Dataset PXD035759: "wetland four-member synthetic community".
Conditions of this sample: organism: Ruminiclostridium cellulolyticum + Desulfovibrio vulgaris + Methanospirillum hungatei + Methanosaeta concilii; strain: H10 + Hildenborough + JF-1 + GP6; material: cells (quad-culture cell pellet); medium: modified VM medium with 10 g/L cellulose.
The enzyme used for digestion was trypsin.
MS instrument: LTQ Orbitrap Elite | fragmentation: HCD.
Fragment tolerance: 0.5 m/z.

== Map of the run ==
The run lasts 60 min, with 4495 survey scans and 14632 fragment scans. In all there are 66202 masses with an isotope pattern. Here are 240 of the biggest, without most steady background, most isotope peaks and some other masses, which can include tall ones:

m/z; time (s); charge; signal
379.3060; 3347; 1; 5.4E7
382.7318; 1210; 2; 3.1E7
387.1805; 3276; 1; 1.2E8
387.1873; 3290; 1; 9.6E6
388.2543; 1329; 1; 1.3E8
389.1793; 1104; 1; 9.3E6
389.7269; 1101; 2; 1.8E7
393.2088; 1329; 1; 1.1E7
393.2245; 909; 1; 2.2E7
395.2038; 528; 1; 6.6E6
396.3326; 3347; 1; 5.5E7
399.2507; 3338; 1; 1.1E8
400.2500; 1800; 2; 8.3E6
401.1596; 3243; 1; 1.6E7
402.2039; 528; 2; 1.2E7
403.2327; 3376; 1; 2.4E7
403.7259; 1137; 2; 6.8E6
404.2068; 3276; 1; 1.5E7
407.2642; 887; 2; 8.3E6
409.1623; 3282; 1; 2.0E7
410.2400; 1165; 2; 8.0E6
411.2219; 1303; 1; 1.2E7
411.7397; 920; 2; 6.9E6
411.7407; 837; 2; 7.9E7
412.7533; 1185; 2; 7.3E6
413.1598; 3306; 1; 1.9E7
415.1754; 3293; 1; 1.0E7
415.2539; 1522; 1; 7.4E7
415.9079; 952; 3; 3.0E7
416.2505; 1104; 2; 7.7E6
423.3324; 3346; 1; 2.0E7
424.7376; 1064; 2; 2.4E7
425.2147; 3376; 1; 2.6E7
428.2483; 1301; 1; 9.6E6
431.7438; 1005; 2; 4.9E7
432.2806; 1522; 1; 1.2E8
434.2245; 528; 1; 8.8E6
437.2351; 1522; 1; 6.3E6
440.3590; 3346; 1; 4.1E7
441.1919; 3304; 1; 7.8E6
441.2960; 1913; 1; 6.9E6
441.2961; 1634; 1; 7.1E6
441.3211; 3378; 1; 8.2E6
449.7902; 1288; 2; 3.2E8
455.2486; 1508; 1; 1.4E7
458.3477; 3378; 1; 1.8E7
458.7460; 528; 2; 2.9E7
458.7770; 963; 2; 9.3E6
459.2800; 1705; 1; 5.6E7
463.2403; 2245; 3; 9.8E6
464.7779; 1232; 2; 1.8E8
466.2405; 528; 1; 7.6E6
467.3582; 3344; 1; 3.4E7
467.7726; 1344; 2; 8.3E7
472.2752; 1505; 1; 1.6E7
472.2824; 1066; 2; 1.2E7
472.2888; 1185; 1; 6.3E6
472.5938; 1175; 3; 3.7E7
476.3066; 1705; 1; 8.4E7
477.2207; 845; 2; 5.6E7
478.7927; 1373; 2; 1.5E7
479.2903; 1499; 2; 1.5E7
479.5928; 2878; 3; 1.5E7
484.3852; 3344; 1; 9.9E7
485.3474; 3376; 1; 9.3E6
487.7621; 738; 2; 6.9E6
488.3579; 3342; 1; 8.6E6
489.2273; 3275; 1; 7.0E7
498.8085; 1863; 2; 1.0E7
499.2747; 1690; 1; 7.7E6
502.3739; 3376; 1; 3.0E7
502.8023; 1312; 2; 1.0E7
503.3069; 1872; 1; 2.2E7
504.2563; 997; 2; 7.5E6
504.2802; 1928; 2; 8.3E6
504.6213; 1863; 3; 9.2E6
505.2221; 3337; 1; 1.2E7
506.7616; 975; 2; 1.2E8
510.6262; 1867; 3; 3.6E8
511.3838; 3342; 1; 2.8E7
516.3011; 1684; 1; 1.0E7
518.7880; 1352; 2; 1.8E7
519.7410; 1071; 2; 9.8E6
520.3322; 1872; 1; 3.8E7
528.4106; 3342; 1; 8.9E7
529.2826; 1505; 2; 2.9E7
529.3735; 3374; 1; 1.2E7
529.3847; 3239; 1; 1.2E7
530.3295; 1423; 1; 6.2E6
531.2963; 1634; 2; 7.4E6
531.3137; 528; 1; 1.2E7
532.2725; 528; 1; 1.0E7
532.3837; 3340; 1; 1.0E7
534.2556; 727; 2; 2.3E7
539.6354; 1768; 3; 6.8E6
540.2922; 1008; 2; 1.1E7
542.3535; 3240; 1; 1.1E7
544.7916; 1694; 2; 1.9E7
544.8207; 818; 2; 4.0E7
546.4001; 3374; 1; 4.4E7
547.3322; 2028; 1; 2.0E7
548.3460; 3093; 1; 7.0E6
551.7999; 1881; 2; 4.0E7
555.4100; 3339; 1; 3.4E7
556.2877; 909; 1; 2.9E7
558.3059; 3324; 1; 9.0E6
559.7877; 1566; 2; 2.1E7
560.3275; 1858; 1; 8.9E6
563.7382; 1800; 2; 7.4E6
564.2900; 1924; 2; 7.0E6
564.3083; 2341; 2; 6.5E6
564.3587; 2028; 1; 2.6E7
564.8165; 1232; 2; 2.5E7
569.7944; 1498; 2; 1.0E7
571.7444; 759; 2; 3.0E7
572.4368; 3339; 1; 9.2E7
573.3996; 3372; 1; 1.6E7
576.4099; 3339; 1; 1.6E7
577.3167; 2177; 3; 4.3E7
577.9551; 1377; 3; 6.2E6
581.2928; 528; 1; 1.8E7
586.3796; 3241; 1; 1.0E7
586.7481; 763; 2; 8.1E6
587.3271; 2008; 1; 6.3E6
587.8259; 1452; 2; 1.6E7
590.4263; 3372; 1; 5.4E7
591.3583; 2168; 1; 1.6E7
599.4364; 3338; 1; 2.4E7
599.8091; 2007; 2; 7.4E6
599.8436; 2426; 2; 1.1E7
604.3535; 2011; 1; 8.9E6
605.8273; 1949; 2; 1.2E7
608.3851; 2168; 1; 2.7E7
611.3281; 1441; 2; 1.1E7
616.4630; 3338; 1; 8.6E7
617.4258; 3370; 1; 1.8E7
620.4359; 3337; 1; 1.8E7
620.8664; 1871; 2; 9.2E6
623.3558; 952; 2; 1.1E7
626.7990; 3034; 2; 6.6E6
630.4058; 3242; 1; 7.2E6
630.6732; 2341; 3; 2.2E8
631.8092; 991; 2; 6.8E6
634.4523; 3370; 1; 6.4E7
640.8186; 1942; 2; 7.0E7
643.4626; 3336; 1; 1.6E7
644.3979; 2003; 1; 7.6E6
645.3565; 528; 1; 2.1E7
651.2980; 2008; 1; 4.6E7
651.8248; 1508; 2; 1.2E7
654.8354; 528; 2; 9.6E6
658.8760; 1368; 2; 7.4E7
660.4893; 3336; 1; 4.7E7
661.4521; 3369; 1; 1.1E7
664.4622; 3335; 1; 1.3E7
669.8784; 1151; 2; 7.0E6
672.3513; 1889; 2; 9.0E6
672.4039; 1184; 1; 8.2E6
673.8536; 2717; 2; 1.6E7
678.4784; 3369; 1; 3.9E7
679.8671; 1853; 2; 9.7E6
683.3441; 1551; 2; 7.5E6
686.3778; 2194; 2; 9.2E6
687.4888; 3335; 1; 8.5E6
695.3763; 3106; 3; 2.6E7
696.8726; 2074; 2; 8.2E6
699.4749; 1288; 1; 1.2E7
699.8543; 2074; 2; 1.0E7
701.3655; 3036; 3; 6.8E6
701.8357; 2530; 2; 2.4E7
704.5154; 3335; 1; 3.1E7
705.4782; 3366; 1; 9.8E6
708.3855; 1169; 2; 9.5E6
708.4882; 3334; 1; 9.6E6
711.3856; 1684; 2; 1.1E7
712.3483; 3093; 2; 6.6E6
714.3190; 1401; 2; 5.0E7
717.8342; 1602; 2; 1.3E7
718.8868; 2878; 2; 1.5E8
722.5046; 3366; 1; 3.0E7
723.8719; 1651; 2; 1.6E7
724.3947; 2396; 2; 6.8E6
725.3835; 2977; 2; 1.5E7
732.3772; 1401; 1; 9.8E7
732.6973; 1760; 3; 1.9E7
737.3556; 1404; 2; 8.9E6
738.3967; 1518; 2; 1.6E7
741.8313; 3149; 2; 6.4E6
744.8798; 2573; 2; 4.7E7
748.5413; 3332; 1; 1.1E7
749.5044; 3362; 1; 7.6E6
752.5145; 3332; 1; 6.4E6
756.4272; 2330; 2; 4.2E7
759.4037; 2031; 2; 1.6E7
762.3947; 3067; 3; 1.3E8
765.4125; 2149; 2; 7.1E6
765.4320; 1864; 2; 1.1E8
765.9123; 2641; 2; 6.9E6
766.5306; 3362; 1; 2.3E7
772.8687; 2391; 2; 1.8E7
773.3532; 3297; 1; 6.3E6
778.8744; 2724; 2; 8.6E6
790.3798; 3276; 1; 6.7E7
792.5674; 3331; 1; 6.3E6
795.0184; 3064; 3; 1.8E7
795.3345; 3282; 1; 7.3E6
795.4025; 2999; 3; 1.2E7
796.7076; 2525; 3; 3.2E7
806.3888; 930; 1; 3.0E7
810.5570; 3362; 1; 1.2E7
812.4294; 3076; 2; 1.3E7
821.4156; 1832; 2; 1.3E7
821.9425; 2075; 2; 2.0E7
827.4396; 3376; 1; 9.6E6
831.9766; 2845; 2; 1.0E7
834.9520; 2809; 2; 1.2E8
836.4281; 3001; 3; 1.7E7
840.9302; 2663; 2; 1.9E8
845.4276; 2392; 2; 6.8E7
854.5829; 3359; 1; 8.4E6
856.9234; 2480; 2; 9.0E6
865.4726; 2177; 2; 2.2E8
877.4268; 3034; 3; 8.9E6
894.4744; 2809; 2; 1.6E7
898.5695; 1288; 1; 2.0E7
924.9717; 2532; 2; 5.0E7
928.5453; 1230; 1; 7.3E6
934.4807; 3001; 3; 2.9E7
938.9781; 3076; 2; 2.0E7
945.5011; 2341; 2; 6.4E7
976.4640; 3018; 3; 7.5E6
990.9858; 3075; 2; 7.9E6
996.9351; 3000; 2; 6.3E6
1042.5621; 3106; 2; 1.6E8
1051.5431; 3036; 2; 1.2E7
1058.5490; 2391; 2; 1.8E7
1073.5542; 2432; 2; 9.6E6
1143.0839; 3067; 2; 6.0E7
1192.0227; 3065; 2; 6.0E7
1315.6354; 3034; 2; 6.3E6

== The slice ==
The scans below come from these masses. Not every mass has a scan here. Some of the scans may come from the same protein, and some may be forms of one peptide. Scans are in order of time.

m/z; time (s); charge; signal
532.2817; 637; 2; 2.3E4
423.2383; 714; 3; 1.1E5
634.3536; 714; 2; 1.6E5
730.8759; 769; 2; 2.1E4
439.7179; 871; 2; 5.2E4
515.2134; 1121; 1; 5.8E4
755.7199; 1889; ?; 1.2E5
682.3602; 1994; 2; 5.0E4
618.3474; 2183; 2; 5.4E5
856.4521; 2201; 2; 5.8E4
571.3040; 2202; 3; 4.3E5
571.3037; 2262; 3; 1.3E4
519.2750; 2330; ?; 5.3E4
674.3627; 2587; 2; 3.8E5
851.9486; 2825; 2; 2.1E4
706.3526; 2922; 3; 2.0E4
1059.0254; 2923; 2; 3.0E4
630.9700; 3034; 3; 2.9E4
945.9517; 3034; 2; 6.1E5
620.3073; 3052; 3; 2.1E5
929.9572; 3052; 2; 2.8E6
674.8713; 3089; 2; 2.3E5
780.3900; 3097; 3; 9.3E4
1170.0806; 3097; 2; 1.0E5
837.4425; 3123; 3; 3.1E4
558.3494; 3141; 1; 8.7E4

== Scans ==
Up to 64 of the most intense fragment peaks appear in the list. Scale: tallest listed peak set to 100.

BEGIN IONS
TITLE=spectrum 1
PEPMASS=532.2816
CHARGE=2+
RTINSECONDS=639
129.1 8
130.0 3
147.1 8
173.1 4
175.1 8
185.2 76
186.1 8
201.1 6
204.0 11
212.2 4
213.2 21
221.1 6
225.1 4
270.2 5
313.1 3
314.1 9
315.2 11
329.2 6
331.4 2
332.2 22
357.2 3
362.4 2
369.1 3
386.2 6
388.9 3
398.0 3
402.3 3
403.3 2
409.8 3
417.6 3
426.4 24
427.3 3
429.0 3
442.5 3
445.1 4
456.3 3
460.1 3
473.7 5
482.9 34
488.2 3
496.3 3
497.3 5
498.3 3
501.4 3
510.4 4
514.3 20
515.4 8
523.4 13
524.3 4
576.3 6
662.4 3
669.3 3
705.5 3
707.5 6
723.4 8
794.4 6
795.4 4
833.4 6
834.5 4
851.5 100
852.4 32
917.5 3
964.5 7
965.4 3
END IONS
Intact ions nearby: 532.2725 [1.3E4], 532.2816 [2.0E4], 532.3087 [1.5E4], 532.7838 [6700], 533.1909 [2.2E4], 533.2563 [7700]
Call: VIGSMTRGDK
Chance of being right: 0.98
From: NLP/P60 protein (Ccel_2128, B8I439)
Annotation: y8 at 851.5, a2 at 185.2, y9^2+ at 482.9, y8 isotope at 852.4, y8^2+ at 426.4, b2 at 213.2, parent-H2O^2+ at 523.4, y1 at 147.1, y1-H2O at 129.1, y9 at 964.5, a4 at 329.2, y8-H2O at 833.4, y7 at 794.4, y5 at 576.3, b3 at 270.2, y9 isotope at 965.4, b5 at 488.2, b4 at 357.2, b9 at 917.5

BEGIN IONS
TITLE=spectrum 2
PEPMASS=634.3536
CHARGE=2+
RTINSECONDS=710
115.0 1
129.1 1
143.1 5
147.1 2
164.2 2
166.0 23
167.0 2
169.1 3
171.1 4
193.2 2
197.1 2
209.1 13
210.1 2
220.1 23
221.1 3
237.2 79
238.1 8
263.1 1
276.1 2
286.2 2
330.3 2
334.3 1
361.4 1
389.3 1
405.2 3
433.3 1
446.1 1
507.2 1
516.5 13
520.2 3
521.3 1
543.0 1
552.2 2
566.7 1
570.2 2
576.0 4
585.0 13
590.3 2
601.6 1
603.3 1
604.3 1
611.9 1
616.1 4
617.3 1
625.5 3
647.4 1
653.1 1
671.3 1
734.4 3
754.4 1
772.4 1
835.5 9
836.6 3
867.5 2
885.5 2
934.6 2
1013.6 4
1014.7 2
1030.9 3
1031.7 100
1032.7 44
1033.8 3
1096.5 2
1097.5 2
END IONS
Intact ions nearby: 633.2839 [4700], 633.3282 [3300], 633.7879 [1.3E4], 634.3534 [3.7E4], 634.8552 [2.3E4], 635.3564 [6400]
Call: VHPVTSGTQTLK
Chance of being right: 0.99
From: Tryptophan synthase beta chain (trpB, B8I0V2)
Annotation: y10 at 1031.7, b2 at 237.2, y10 isotope at 1032.7, b2-NH3 at 220.1, a2 at 209.1, y11^2+ at 585.0, y10^2+ or b5-H2O at 516.5, y8 at 835.5, y11-H2O^2+ at 576.0, y10-H2O at 1013.6, y8 isotope at 836.6, parent-H2O^2+ at 625.5, y7 at 734.4, a4 at 405.2, y9 at 934.6, y10-H2O isotope at 1014.7, y1 at 147.1

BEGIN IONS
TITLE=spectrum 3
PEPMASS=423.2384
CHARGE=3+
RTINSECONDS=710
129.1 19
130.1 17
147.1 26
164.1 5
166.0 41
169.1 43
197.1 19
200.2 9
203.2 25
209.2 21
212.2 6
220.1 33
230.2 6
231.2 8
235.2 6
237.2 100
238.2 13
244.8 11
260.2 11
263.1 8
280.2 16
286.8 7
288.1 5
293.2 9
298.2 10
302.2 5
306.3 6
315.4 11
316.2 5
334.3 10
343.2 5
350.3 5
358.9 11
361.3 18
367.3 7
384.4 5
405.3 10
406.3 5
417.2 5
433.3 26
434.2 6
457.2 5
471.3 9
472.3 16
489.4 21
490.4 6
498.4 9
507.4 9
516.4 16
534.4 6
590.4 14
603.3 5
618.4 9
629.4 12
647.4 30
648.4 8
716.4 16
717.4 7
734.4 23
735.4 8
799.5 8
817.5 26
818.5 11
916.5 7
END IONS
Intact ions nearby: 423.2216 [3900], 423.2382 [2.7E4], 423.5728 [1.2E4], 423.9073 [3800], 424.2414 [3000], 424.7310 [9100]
The same neutral mass as scan 2, at another charge and at about the same time. The peaks in common include that scan's b2, y1 and y7.
Call: VHPVTSGTQTLK
Chance of being right: 0.99
From: Tryptophan synthase beta chain (trpB, B8I0V2)
Annotation: b2 at 237.2, y6 at 647.4, y1 at 147.1, b4 at 433.3, y8-H2O at 817.5, y7 at 734.4, y4 at 489.4, a2 at 209.2, y3 at 361.3, y7-H2O at 716.4, y10^2+ or b5-H2O at 516.4, y5 at 590.4, y6-H2O at 629.4, y6-H2O^2+ at 315.4, y7-H2O^2+ at 358.9, y2 at 260.2, y8-H2O isotope at 818.5, b3 at 334.3, a4 at 405.3, y10-H2O^2+ at 507.4, y4-H2O at 471.3, y7 isotope at 735.4, y6 isotope at 648.4, y9-H2O at 916.5, y4 isotope at 490.4, b5 at 534.4, a3 at 306.3, b4 isotope at 434.2, y3-H2O at 343.2, b6-H2O^2+ at 302.2

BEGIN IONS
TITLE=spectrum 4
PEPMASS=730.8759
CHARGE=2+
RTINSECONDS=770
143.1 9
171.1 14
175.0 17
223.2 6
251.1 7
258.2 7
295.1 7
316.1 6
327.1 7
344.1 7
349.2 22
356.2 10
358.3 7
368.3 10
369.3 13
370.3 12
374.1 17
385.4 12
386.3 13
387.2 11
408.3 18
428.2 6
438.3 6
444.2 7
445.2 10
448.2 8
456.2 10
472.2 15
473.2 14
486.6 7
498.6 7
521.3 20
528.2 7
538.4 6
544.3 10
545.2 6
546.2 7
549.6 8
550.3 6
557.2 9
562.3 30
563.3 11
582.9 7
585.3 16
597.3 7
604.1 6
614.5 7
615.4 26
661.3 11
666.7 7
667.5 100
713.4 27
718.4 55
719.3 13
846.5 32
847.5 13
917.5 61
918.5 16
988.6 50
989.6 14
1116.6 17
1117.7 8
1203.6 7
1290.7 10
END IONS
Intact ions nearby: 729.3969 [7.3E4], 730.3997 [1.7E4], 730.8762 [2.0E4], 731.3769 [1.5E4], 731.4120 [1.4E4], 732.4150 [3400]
Call: VASSQAAQGVNVSSR
Chance of being right: 0.99
From: NLP/P60 protein (Ccel_2128, B8I439)
Annotation: y9 at 917.5, y7 at 718.4, y10 at 988.6, y8 at 846.5, y5 at 562.3, b7 at 615.4, y3 at 349.2, y11 at 1116.6, y1 at 175.0, y9 isotope at 918.5, b5 at 473.2, b2 at 171.1, y10 isotope at 989.6, y7 isotope at 719.3, y8 isotope at 847.5, y5 isotope at 563.3, y6 at 661.3, b6 at 544.3, y13 at 1290.7, a5 at 445.2, b5-NH3 at 456.2, a2 at 143.1, y11 isotope at 1117.7, y4 at 448.2, b3 at 258.2, b4-H2O at 327.1, y12 at 1203.6, b7-H2O at 597.3

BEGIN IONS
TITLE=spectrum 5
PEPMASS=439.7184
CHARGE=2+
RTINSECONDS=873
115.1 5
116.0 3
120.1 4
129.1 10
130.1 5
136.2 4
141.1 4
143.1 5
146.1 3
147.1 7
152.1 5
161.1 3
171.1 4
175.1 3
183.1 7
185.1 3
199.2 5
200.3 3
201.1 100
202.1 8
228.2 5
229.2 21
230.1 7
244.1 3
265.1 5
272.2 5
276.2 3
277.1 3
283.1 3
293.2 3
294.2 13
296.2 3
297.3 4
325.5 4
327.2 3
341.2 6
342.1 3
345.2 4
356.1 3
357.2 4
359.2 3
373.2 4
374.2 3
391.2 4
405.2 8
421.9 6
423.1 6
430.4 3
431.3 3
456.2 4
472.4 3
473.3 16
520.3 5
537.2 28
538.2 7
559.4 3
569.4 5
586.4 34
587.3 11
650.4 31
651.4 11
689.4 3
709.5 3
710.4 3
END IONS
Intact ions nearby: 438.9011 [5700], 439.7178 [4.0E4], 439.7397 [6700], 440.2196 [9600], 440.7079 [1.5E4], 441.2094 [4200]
Call: DLINEM[Oxidation]K
Chance of being right: 0.90
From: Aminotransferase (Ccel_2208, B8I4P6)
Annotation: a2 at 201.1, y5 at 650.4, y4 at 537.2, b2 at 229.2, y2 at 294.2, y5 isotope at 651.4, y1-H2O at 129.1, y3-H2O at 405.2, y1 at 147.1, y4 isotope at 538.2, y3 at 423.1, y4-NH3 at 520.3, b4 at 456.2, y2-H2O at 276.2

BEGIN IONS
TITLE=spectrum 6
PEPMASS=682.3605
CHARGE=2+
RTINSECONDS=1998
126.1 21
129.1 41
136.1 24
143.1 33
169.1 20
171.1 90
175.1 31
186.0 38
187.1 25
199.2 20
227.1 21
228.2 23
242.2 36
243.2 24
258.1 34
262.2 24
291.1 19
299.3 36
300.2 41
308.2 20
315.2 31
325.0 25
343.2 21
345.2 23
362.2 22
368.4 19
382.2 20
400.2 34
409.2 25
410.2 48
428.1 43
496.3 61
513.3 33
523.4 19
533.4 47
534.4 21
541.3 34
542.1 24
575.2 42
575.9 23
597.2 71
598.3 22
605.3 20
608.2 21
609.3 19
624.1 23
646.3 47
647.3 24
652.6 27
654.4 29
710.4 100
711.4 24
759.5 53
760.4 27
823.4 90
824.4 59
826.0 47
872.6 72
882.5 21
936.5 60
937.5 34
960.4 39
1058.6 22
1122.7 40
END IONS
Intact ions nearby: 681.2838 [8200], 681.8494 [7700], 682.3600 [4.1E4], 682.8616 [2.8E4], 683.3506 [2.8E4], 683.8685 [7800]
Call: LGAGEILLTSM[Oxidation]DK
Chance of being right: 0.99
From: Imidazole glycerol phosphate synthase subunit HisF (hisF, B8I5V6)
Annotation: y6 at 710.4, y7 at 823.4, b2 at 171.1, y5 at 597.2, y4 at 496.3, y8 at 936.5, y7 isotope at 824.4, b5-H2O at 410.2, y9^2+ at 533.4, b5 at 428.1, y1-H2O at 129.1, y10 at 1122.7, b4 at 299.3, b3 at 242.2, b6 at 541.3, a5 at 400.2, y8 isotope at 937.5, a2 at 143.1, b7 at 654.4, y3 at 409.2, y2 at 262.2, y6 isotope at 711.4, y5 isotope at 598.3, b6-H2O at 523.4

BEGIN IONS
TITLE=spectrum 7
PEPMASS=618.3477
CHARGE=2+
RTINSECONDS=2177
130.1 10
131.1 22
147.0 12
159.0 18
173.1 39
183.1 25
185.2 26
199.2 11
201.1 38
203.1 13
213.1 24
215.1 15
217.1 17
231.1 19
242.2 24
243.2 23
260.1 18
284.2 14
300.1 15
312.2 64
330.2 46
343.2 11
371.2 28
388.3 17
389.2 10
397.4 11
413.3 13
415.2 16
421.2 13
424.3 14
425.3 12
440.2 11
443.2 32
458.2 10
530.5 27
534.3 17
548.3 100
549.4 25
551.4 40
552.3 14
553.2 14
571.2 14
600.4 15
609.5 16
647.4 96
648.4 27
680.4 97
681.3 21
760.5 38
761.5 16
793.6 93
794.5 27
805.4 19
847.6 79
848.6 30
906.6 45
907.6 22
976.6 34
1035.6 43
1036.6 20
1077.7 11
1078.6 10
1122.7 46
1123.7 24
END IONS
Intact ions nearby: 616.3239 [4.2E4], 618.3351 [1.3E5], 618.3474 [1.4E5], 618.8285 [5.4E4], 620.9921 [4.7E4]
Call: LSELIEYQIK
Chance of being right: 0.99
From: 4-hydroxy-tetrahydrodipicolinate synthase (dapA, B8I6L6)
Annotation: y5 at 680.4, y6 at 793.6, b3-H2O at 312.2, b3 at 330.2, y9 at 1122.7, y7 at 906.6, y8 at 1035.6, y4 at 551.4, a2 at 173.1, b2 at 201.1, b8 at 976.6, b4 at 443.2, y6 isotope at 794.5, b2-H2O at 183.1, y9 isotope at 1123.7, y2-H2O at 242.2, y7 isotope at 907.6, y5 isotope at 681.3, y8 isotope at 1036.6, y2 at 260.1, y4-NH3 at 534.3, y3 at 388.3, parent-H2O^2+ at 609.5, a4 at 415.2, y4 isotope at 552.3, y1 at 147.0, y6^2+ at 397.4, y1-NH3 at 130.1

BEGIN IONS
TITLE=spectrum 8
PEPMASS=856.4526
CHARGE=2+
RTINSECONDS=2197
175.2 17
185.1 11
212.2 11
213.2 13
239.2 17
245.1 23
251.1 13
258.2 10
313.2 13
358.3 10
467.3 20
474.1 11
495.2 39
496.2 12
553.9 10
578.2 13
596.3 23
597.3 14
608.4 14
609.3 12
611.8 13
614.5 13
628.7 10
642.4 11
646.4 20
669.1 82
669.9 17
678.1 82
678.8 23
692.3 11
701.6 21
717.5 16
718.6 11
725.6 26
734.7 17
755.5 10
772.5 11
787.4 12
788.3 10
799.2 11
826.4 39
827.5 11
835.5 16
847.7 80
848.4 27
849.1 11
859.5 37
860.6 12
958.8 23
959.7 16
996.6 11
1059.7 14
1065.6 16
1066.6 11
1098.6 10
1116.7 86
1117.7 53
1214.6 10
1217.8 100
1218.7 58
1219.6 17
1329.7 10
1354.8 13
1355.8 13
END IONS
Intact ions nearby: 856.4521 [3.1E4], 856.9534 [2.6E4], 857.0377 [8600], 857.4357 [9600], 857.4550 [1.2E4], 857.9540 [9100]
Call: DEIHTGTVSASVLNLR
Chance of being right: 0.99
From: NLP/P60 protein (Ccel_2128, B8I439)
Annotation: y12 at 1217.8, y11 at 1116.7, y13-H2O^2+ at 669.1, y13^2+ at 678.1, parent-H2O^2+ at 847.7, y12 isotope at 1218.7, y11 isotope at 1117.7, b4 at 495.2, y8 at 859.5, b5 at 596.3, b2 at 245.1, y6 at 701.6, a4 at 467.3, y14^2+ at 734.7, y1 at 175.2, b8-H2O at 835.5, y10 at 1059.7, b5-H2O at 578.2, y13 isotope at 1355.8, y13 at 1354.8, y5 at 614.5, y8 isotope at 860.6, b4 isotope at 496.2, y15^2+ at 799.2, y7 at 772.5, b3 at 358.3, b11 at 1098.6, y7-NH3 at 755.5

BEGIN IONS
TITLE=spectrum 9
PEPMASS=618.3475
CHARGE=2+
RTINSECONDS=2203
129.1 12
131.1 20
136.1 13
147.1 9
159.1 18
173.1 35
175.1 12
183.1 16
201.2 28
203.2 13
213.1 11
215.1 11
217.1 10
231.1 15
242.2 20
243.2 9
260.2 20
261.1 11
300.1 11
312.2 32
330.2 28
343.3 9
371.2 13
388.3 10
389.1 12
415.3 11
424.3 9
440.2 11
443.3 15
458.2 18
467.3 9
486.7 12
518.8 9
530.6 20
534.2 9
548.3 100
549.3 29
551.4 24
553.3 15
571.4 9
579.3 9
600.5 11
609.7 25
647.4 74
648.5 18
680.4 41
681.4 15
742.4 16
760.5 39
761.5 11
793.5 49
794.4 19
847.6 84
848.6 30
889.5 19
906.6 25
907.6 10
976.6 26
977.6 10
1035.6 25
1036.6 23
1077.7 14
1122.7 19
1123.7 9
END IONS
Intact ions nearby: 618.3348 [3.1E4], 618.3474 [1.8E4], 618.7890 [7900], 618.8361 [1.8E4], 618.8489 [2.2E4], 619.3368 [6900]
Same precursor as scan 7 and at about the same time. The peaks in common include scan 7's y2, y3, y4, y5, y6, y7, y8 and y9.
Call: LSELIEYQIK
Chance of being right: 0.99
From: 4-hydroxy-tetrahydrodipicolinate synthase (dapA, B8I6L6)
Annotation: y6 at 793.5, y5 at 680.4, a2 at 173.1, b3-H2O at 312.2, b3 at 330.2, b2 at 201.2, b8 at 976.6, y8 at 1035.6, y7 at 906.6, y4 at 551.4, y2 at 260.2, y2-H2O at 242.2, y7-NH3 at 889.5, y9 at 1122.7, y6 isotope at 794.4, b2-H2O at 183.1, y5 isotope at 681.4, b4 at 443.3, imm Y at 136.1, y1-H2O at 129.1, a4 at 415.3, b8 isotope at 977.6, y7 isotope at 907.6, y3 at 388.3, y9 isotope at 1123.7, y1 at 147.1

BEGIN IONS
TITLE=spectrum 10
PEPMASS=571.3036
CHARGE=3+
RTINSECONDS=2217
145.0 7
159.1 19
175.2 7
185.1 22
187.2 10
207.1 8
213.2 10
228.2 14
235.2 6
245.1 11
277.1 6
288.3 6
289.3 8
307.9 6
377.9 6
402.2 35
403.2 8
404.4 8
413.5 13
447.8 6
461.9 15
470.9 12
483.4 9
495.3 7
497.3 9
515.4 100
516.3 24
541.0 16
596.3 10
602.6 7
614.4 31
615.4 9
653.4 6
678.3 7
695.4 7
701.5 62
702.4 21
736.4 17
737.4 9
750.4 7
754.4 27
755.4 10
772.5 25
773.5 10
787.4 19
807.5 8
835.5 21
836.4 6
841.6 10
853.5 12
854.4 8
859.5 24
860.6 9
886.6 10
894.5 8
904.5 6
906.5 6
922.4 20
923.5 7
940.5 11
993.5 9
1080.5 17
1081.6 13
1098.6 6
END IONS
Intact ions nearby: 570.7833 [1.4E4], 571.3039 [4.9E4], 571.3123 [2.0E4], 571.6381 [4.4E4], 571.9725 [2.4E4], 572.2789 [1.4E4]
The same neutral mass as scan 8, at another charge and at about the same time. Recurring here: that scan's b4, b5, b11, y1, y5, y6, y7 and y8.
Call: DEIHTGTVSASVLNLR
Chance of being right: 0.99
From: NLP/P60 protein (Ccel_2128, B8I439)
Annotation: y4 at 515.4, y6 at 701.5, y3 at 402.2, y5 at 614.4, b7 at 754.4, y7 at 772.5, y4 isotope at 516.3, y8 at 859.5, y6 isotope at 702.4, b11-H2O at 1080.5, b7-H2O at 736.4, b11-H2O^2+ at 541.0, b9-H2O^2+ at 461.9, b11-H2O isotope at 1081.6, b8 at 853.5, b9^2+ or y9-H2O^2+ at 470.9, b9 at 940.5, b2 at 245.1, b7 isotope at 755.4, b5 at 596.3, y7 isotope at 773.5, b10-H2O at 993.5, y5 isotope at 615.4, y4-H2O or b10-H2O^2+ at 497.3, y8 isotope at 860.6, b7-H2O isotope at 737.4, b8 isotope at 854.4, y3 isotope at 403.2, y1 at 175.2, b4 at 495.3, b11 at 1098.6, b6 at 653.4, y5^2+ at 307.9, y2 at 288.3

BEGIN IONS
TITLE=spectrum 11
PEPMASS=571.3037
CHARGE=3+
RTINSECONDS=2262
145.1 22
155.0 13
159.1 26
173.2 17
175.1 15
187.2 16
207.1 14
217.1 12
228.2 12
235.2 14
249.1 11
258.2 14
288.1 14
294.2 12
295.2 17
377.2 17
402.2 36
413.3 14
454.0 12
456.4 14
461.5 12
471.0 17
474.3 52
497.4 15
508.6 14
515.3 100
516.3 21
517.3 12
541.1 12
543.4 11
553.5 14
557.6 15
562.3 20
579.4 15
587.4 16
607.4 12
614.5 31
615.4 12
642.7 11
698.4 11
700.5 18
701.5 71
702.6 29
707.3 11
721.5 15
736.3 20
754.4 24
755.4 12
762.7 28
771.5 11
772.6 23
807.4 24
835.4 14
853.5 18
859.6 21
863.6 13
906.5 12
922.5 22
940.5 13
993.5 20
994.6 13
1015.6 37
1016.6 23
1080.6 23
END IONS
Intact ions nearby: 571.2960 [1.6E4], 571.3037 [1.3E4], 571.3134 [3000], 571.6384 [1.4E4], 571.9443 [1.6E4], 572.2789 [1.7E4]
The same precursor as scan 10. Shared peaks include scan 10's y1, y2, y3, y4, y5, y6, y7 and y8.
Call: DEIHTGTVSASVLNLR
Chance of being right: 0.99
From: NLP/P60 protein (Ccel_2128, B8I439)
Annotation: y4 at 515.3, y6 at 701.5, y3 at 402.2, y5 at 614.5, y6 isotope at 702.6, b7 at 754.4, y7 at 772.6, b11-H2O at 1080.6, b9-H2O at 922.5, y4 isotope at 516.3, y8 at 859.6, b10-H2O at 993.5, b8 at 853.5, b9^2+ or y9-H2O^2+ at 471.0, y1 at 175.1, b10-H2O^2+ or y4-H2O at 497.4, b8-H2O at 835.4, y2 at 288.1, y4^2+ at 258.2, b9 at 940.5, b10-H2O isotope at 994.6, a2 at 217.1, y5 isotope at 615.4, b7 isotope at 755.4

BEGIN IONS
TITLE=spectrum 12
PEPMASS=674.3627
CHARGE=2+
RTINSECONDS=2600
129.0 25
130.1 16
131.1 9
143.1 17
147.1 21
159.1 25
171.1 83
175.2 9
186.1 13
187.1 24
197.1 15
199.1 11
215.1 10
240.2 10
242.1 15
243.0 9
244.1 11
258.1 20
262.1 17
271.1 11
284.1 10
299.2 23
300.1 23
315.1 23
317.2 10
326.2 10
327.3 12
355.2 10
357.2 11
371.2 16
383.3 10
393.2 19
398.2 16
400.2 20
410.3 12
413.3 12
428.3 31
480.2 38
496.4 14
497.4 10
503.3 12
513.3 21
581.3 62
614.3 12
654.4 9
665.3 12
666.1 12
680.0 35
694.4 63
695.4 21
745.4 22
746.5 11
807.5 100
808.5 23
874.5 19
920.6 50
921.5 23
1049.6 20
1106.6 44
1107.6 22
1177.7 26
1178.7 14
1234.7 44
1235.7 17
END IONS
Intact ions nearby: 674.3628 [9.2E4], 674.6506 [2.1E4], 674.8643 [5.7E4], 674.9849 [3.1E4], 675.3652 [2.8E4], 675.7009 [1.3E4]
Compared with scan 6, this peptide measures about 16.00 Da lighter. Recurring here: that scan's b2, b3, b4, b5, b7 and y2. Moved by the same mass: that scan's y3 to 393.2, y4 to 480.2, y5 to 581.3, y6 to 694.4, y7 to 807.5.
Call: LGAGEILLTSMDK
Chance of being right: 0.99
From: Imidazole glycerol phosphate synthase subunit HisF (hisF, B8I5V6)
Annotation: y7 at 807.5, b2 at 171.1, y6 at 694.4, y5 at 581.3, y8 at 920.6, y12 at 1234.7, y10 at 1106.6, y4 at 480.2, b5 at 428.3, y11 at 1177.7, y8 isotope at 921.5, b4 at 299.2, y7 isotope at 808.5, y10 isotope at 1107.6, y6 isotope at 695.4, y1 at 147.1, y9 at 1049.6, a5 at 400.2, y3 at 393.2, y2 at 262.1, y12 isotope at 1235.7, a2 at 143.1, b3 at 242.1, y11 isotope at 1178.7, b5-H2O at 410.3, parent-H2O^2+ at 665.3, b7 at 654.4

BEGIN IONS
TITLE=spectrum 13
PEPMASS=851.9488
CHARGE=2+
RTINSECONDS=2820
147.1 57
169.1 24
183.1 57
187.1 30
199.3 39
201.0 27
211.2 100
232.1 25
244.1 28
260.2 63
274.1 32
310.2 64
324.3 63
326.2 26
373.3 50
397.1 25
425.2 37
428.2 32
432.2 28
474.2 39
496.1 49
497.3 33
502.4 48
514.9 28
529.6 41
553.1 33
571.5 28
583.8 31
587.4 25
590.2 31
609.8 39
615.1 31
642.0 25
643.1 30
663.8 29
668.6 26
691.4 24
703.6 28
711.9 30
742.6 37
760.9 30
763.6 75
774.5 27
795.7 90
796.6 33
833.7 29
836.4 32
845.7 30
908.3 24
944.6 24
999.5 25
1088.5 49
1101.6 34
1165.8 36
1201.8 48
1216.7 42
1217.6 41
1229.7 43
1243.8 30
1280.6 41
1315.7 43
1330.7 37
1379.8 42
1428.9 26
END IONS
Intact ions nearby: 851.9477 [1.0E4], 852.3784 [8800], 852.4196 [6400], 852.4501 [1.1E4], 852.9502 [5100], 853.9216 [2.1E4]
Call: LPLVDM[Oxidation]SDSNLEILK
Chance of being right: 0.99
From: 4-hydroxy-tetrahydrodipicolinate synthase (dapA, B8I6L6)
Annotation: b2 at 211.2, y14^2+ at 795.7, b3 at 324.3, y2 at 260.2, y1 at 147.1, a2 at 183.1, y3 at 373.3, b10 at 1088.5, y4 at 502.4, y12 at 1379.8, y11 at 1280.6, b12 at 1330.7, y10 at 1165.8

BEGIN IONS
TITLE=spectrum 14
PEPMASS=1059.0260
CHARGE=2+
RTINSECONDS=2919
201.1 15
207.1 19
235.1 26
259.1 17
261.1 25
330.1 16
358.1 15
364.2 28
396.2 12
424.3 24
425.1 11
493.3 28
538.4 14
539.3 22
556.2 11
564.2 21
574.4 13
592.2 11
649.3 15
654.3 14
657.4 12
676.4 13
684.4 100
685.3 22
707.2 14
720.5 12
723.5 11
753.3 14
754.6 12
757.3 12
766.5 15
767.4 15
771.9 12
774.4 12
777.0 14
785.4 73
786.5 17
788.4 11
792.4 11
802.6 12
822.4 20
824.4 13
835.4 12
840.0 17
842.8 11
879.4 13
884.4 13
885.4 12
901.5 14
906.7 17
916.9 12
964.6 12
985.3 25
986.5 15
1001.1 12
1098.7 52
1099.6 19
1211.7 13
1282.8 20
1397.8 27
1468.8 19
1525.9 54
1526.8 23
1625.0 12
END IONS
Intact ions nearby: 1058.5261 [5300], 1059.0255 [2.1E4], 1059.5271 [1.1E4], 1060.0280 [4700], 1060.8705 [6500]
Call: YAEEVGADAILTVTPYYNK
Chance of being right: 0.99
From: 4-hydroxy-tetrahydrodipicolinate synthase (dapA, B8I6L6)
Annotation: y5 at 684.4, y6 at 785.4, y14 at 1525.9, y9 at 1098.7, b4 at 493.3, b3 at 364.2, y12 at 1397.8, b2 at 235.1, y2 at 261.1, y3 at 424.3, y14 isotope at 1526.8, y5 isotope at 685.3, a5 at 564.2, y11 at 1282.8, a2 at 207.1, y13 at 1468.8, y9 isotope at 1099.6, y6 isotope at 786.5, y6-H2O at 767.4, b6 at 649.3, b5-H2O at 574.4, y10 at 1211.7, y7 at 884.4, y15 at 1625.0, b8 at 835.4, b7 at 720.5, b5 at 592.2

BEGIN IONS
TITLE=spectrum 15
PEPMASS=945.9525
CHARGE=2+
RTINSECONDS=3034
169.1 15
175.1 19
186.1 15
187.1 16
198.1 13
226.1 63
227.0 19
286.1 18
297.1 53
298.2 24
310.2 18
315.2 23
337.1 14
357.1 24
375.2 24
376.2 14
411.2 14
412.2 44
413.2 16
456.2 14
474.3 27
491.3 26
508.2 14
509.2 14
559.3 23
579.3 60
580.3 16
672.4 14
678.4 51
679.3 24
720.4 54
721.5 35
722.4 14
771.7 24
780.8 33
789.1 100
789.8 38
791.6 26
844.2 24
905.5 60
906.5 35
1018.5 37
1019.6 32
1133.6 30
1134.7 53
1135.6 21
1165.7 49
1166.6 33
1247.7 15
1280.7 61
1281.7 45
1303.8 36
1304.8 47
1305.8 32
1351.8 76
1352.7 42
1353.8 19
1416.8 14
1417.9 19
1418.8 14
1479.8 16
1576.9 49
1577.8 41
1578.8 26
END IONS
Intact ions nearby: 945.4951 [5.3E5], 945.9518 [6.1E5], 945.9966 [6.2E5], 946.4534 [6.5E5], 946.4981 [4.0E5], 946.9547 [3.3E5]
Call: EGQPQADFINIVAW[Dioxidation]DR
Chance of being right: 0.90
From: Single-stranded DNA-binding protein (Ccel_0056, B8I3W7)
Annotation: y13^2+ at 789.1, y11 at 1351.8, y10 at 1280.7, y7 at 905.5, y4 at 579.3, b3-H2O at 297.1, y5 at 678.4, y9 at 1165.7, y13 at 1576.9, y10 isotope at 1281.7, b4 at 412.2, y11 isotope at 1352.7, y13 isotope at 1577.8, y8 at 1018.5, y7 isotope at 906.5, y9 isotope at 1166.6, y6 at 791.6, y3-NH3 at 491.3, y5 isotope at 679.3, y14-H2O^2+ at 844.2, b3 at 315.2, y1 at 175.1, b2 at 187.1, y4 isotope at 580.3, b4 isotope at 413.2, y12 at 1479.8, b2-H2O at 169.1, y3 at 508.2

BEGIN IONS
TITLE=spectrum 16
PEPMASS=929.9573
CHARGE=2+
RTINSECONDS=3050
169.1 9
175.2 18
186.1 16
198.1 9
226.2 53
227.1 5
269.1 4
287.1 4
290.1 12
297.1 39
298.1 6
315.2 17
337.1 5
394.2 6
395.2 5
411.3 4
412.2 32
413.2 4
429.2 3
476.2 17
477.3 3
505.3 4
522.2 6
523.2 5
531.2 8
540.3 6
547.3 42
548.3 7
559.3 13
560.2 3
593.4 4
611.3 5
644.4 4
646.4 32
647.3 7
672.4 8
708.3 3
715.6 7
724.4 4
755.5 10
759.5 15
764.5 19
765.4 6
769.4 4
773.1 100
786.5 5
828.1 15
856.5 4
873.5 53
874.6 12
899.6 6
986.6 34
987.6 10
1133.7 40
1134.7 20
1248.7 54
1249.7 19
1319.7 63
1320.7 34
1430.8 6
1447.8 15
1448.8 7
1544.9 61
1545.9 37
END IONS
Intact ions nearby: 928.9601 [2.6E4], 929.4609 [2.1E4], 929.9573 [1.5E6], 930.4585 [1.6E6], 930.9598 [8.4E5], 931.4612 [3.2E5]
Compared with scan 15, the neutral mass is about 31.99 Da lighter. Recurring here: scan 15's b3, b4 and y1. Shifted by that mass: that scan's y3 to 476.2, y4 to 547.3, y5 to 646.4, y6 to 759.5, y7 to 873.5.
Call: EGQPQADFINIVAWDR
Chance of being right: 0.99
From: Single-stranded DNA-binding protein (Ccel_0056, B8I3W7)
Annotation: y13^2+ at 773.1, y11 at 1319.7, y13 at 1544.9, y10 at 1248.7, y7 at 873.5, y4 at 547.3, y9 at 1133.7, b3-H2O at 297.1, y13 isotope at 1545.9, y8 at 986.6, y11 isotope at 1320.7, b4 at 412.2, y5 at 646.4, y9 isotope at 1134.7, y10 isotope at 1249.7, y1 at 175.2, y3 at 476.2, b3 at 315.2, y12 at 1447.8, y6 at 759.5, y14-H2O^2+ at 828.1, y7 isotope at 874.6, y2 at 290.1, y8 isotope at 987.6, b2-H2O at 169.1, y12 isotope at 1448.8, y5 isotope at 647.3, y4 isotope at 548.3, y12-NH3 at 1430.8, b5-H2O at 522.2, b4-H2O at 394.2, b5 at 540.3, b6 at 611.3, b6-H2O at 593.4, a3 at 287.1, b4 isotope at 413.2, y12^2+ at 724.4, y3 isotope at 477.3, b7-H2O at 708.3

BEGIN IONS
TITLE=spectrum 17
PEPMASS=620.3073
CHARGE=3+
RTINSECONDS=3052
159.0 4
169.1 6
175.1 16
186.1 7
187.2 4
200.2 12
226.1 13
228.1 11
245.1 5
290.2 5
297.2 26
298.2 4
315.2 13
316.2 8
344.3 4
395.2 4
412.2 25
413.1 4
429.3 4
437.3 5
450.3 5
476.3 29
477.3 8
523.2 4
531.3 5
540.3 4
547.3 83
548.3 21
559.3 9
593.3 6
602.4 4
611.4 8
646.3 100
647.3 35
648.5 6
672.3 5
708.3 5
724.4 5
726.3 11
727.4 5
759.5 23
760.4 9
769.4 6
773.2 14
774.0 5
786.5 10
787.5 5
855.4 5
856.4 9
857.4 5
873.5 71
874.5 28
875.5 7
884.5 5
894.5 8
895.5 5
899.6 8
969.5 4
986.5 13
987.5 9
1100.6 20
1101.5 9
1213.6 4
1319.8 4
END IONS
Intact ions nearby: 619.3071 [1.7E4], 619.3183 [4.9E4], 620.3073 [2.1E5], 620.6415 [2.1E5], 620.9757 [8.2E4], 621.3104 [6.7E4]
Same neutral mass as scan 16, in a different charge state and at about the same time. The peaks in common include that scan's y3, y4, y5, y6, y7, y11, y12^2+ and y13^2+.
Call: EGQPQADFINIVAWDR
Chance of being right: 0.99
From: Single-stranded DNA-binding protein (Ccel_0056, B8I3W7)
Annotation: y5 at 646.3, y4 at 547.3, y7 at 873.5, y5 isotope at 647.3, y3 at 476.3, y7 isotope at 874.5, b3-H2O at 297.2, b4 at 412.2, y6 at 759.5, y4 isotope at 548.3, b10 at 1100.6, y1 at 175.1, y13^2+ at 773.2, y8 or b9 at 986.5, b3 at 315.2, b7 at 726.3, y6 isotope at 760.4, b10 isotope at 1101.5, y3 isotope at 477.3, b6 at 611.4, b6-H2O at 593.3, b2-H2O at 169.1, b7-H2O at 708.3, y2 at 290.2, y12^2+ at 724.4, b7 isotope at 727.4, b5 at 540.3, b4-NH3 at 395.2, b11 at 1213.6, y11 at 1319.8, b4 isotope at 413.1, b5-NH3 at 523.2

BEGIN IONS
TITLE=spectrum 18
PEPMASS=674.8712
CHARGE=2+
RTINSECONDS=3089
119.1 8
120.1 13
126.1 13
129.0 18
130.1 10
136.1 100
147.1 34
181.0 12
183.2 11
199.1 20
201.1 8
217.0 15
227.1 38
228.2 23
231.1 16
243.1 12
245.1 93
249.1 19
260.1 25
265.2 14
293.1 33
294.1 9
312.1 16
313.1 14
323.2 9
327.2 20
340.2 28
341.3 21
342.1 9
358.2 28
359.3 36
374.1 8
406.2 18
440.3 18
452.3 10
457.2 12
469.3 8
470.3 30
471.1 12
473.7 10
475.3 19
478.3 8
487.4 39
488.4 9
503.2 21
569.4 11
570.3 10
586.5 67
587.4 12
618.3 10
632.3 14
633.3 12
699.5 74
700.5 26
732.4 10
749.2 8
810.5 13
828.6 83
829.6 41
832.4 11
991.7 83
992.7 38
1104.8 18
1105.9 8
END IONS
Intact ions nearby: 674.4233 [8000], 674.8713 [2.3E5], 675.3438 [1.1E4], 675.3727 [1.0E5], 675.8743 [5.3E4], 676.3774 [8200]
Call: EDLYELVQVLK
Chance of being right: 0.99
From: Aminotransferase (Ccel_2208, B8I4P6)
Annotation: imm Y at 136.1, b2 at 245.1, y7 at 828.6, y8 at 991.7, y6 at 699.5, y5 at 586.5, y7 isotope at 829.6, y4 at 487.4, y8 isotope at 992.7, b2-H2O at 227.1, y3 at 359.3, y1 at 147.1, y4-NH3 at 470.3, b3-H2O at 340.2, b3 at 358.2, y6 isotope at 700.5, y2 at 260.1, b4-H2O at 503.2, y9 at 1104.8, b5-H2O at 632.3, y5 isotope at 587.4, y5-NH3 at 569.4, y4 isotope at 488.4, y4-H2O at 469.3, y9 isotope at 1105.9

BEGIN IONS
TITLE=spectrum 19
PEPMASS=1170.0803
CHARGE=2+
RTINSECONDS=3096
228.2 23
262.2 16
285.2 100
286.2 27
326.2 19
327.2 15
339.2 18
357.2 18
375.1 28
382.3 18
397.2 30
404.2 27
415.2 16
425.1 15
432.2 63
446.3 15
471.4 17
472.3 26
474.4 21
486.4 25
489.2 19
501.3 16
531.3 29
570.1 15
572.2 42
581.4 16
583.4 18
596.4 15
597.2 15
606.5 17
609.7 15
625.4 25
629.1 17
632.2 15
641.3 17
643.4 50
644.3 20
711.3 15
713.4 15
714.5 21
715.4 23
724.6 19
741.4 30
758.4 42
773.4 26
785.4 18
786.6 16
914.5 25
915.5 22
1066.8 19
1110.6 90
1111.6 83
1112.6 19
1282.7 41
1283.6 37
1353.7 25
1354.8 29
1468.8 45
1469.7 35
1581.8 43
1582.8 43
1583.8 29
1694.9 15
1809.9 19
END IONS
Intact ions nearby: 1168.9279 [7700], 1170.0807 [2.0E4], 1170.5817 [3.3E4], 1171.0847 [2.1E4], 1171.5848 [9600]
Call: GVQFVNIIDAGDPVEAAAFYDK
Chance of being right: 0.99
From: Imidazole glycerol phosphate synthase subunit HisF (hisF, B8I5V6)
Annotation: b3 at 285.2, y10 at 1110.6, b4 at 432.2, y5 at 643.4, y14 at 1468.8, y15 isotope at 1582.8, y15 at 1581.8, b7 at 758.4, y4 at 572.2, y12 at 1282.7, y12 isotope at 1283.6, y14 isotope at 1469.7, b7-NH3 at 741.4, b5 at 531.3, a4 at 404.2, y8 at 914.5, y5-H2O at 625.4, y13 at 1353.7, y6 at 714.5, y5 isotope at 644.3, y7 at 785.4, b4-NH3 at 415.2, y2 at 262.2, y3 at 425.1, y16 at 1694.9

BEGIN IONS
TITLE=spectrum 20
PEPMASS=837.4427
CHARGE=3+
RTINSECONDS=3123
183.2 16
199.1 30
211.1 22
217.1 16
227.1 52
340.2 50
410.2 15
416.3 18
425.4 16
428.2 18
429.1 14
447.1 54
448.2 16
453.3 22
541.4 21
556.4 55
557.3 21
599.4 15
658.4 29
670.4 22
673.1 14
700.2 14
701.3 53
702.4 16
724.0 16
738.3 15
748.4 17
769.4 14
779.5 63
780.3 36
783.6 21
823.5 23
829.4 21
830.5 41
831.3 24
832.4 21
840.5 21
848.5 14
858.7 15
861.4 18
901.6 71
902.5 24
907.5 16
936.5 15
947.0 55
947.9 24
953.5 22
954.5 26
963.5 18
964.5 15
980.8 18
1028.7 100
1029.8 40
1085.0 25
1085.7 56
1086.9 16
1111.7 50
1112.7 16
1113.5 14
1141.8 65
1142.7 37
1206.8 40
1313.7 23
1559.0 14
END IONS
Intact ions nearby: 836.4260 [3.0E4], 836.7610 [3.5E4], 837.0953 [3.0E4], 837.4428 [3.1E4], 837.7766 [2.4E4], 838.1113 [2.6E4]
Call: AGADLIEIGIPFSDPIAEGEVIQR
Chance of being right: 0.99
From: Tryptophan synthase alpha chain (trpA, B8I0V3)
Annotation: y8 at 901.6, y14^2+ at 779.5, y10^2+ at 556.4, y6 at 701.3, y10 at 1111.7, y7 at 830.5, y7 isotope at 831.3, y8 isotope at 902.5, y12 at 1313.7, b10 at 953.5, b7 at 670.4, b8 at 783.6, b9 at 840.5, b6 at 541.4, y3 at 416.3, b5 at 428.2, y6 isotope at 702.4, y10 isotope at 1112.7, b12^2+ at 599.4, b5-H2O at 410.2

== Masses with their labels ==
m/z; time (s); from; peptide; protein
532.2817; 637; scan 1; VIGSMTRGDK; NLP/P60 protein (B8I439)
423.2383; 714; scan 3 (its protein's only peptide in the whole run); VHPVTSGTQTLK; trpB (rests on one peptide)
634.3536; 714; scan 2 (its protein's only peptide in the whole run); VHPVTSGTQTLK; trpB (rests on one peptide)
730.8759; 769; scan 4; VASSQAAQGVNVSSR; NLP/P60 protein (B8I439)
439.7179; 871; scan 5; DLINEM[Oxidation]K; Aminotransferase (B8I4P6)
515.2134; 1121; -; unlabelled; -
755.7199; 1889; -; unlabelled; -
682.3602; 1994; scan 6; LGAGEILLTSM[Oxidation]DK; hisF
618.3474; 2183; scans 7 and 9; LSELIEYQIK; dapA
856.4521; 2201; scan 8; DEIHTGTVSASVLNLR; NLP/P60 protein (B8I439)
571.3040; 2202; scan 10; DEIHTGTVSASVLNLR; NLP/P60 protein (B8I439)
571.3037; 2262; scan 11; DEIHTGTVSASVLNLR; NLP/P60 protein (B8I439)
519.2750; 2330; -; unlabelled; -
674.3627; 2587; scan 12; LGAGEILLTSMDK; hisF
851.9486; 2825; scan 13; LPLVDM[Oxidation]SDSNLEILK; dapA
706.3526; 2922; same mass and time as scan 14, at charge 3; YAEEVGADAILTVTPYYNK; dapA
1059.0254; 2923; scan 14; YAEEVGADAILTVTPYYNK; dapA
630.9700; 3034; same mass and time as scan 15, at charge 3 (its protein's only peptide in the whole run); EGQPQADFINIVAW[Dioxidation]DR; Single-stranded DNA-binding protein (B8I3W7) (rests on one peptide)
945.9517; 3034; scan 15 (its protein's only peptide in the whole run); EGQPQADFINIVAW[Dioxidation]DR; Single-stranded DNA-binding protein (B8I3W7) (rests on one peptide)
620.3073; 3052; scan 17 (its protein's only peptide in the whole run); EGQPQADFINIVAWDR; Single-stranded DNA-binding protein (B8I3W7) (rests on one peptide)
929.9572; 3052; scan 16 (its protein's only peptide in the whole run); EGQPQADFINIVAWDR; Single-stranded DNA-binding protein (B8I3W7) (rests on one peptide)
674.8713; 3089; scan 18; EDLYELVQVLK; Aminotransferase (B8I4P6)
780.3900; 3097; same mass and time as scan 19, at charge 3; GVQFVNIIDAGDPVEAAAFYDK; hisF
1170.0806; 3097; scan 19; GVQFVNIIDAGDPVEAAAFYDK; hisF
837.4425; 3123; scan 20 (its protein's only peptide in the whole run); AGADLIEIGIPFSDPIAEGEVIQR; trpA (rests on one peptide)
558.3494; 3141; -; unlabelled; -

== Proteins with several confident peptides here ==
- Scans 1, 4, 8, 10 and 11: 3 peptides of NLP/P60 protein (Ccel_2128, B8I439). These scans cover residues 28-43, 52-61 and 156-170 of its 235 residues.
- Scans 5 and 18: 2 peptides of Aminotransferase (Ccel_2208, B8I4P6). These scans cover residues 184-194 and 253-259 of its 387 residues.
- Scans 6, 12 and 19: 2 peptides of Imidazole glycerol phosphate synthase subunit HisF (hisF, B8I5V6). These scans cover residues 20-41 and 165-177 of its 253 residues.
- Scans 7, 9, 13 and 14: 3 peptides of 4-hydroxy-tetrahydrodipicolinate synthase (dapA, B8I6L6). These scans cover residues 27-36, 94-112 and 269-283 of its 293 residues.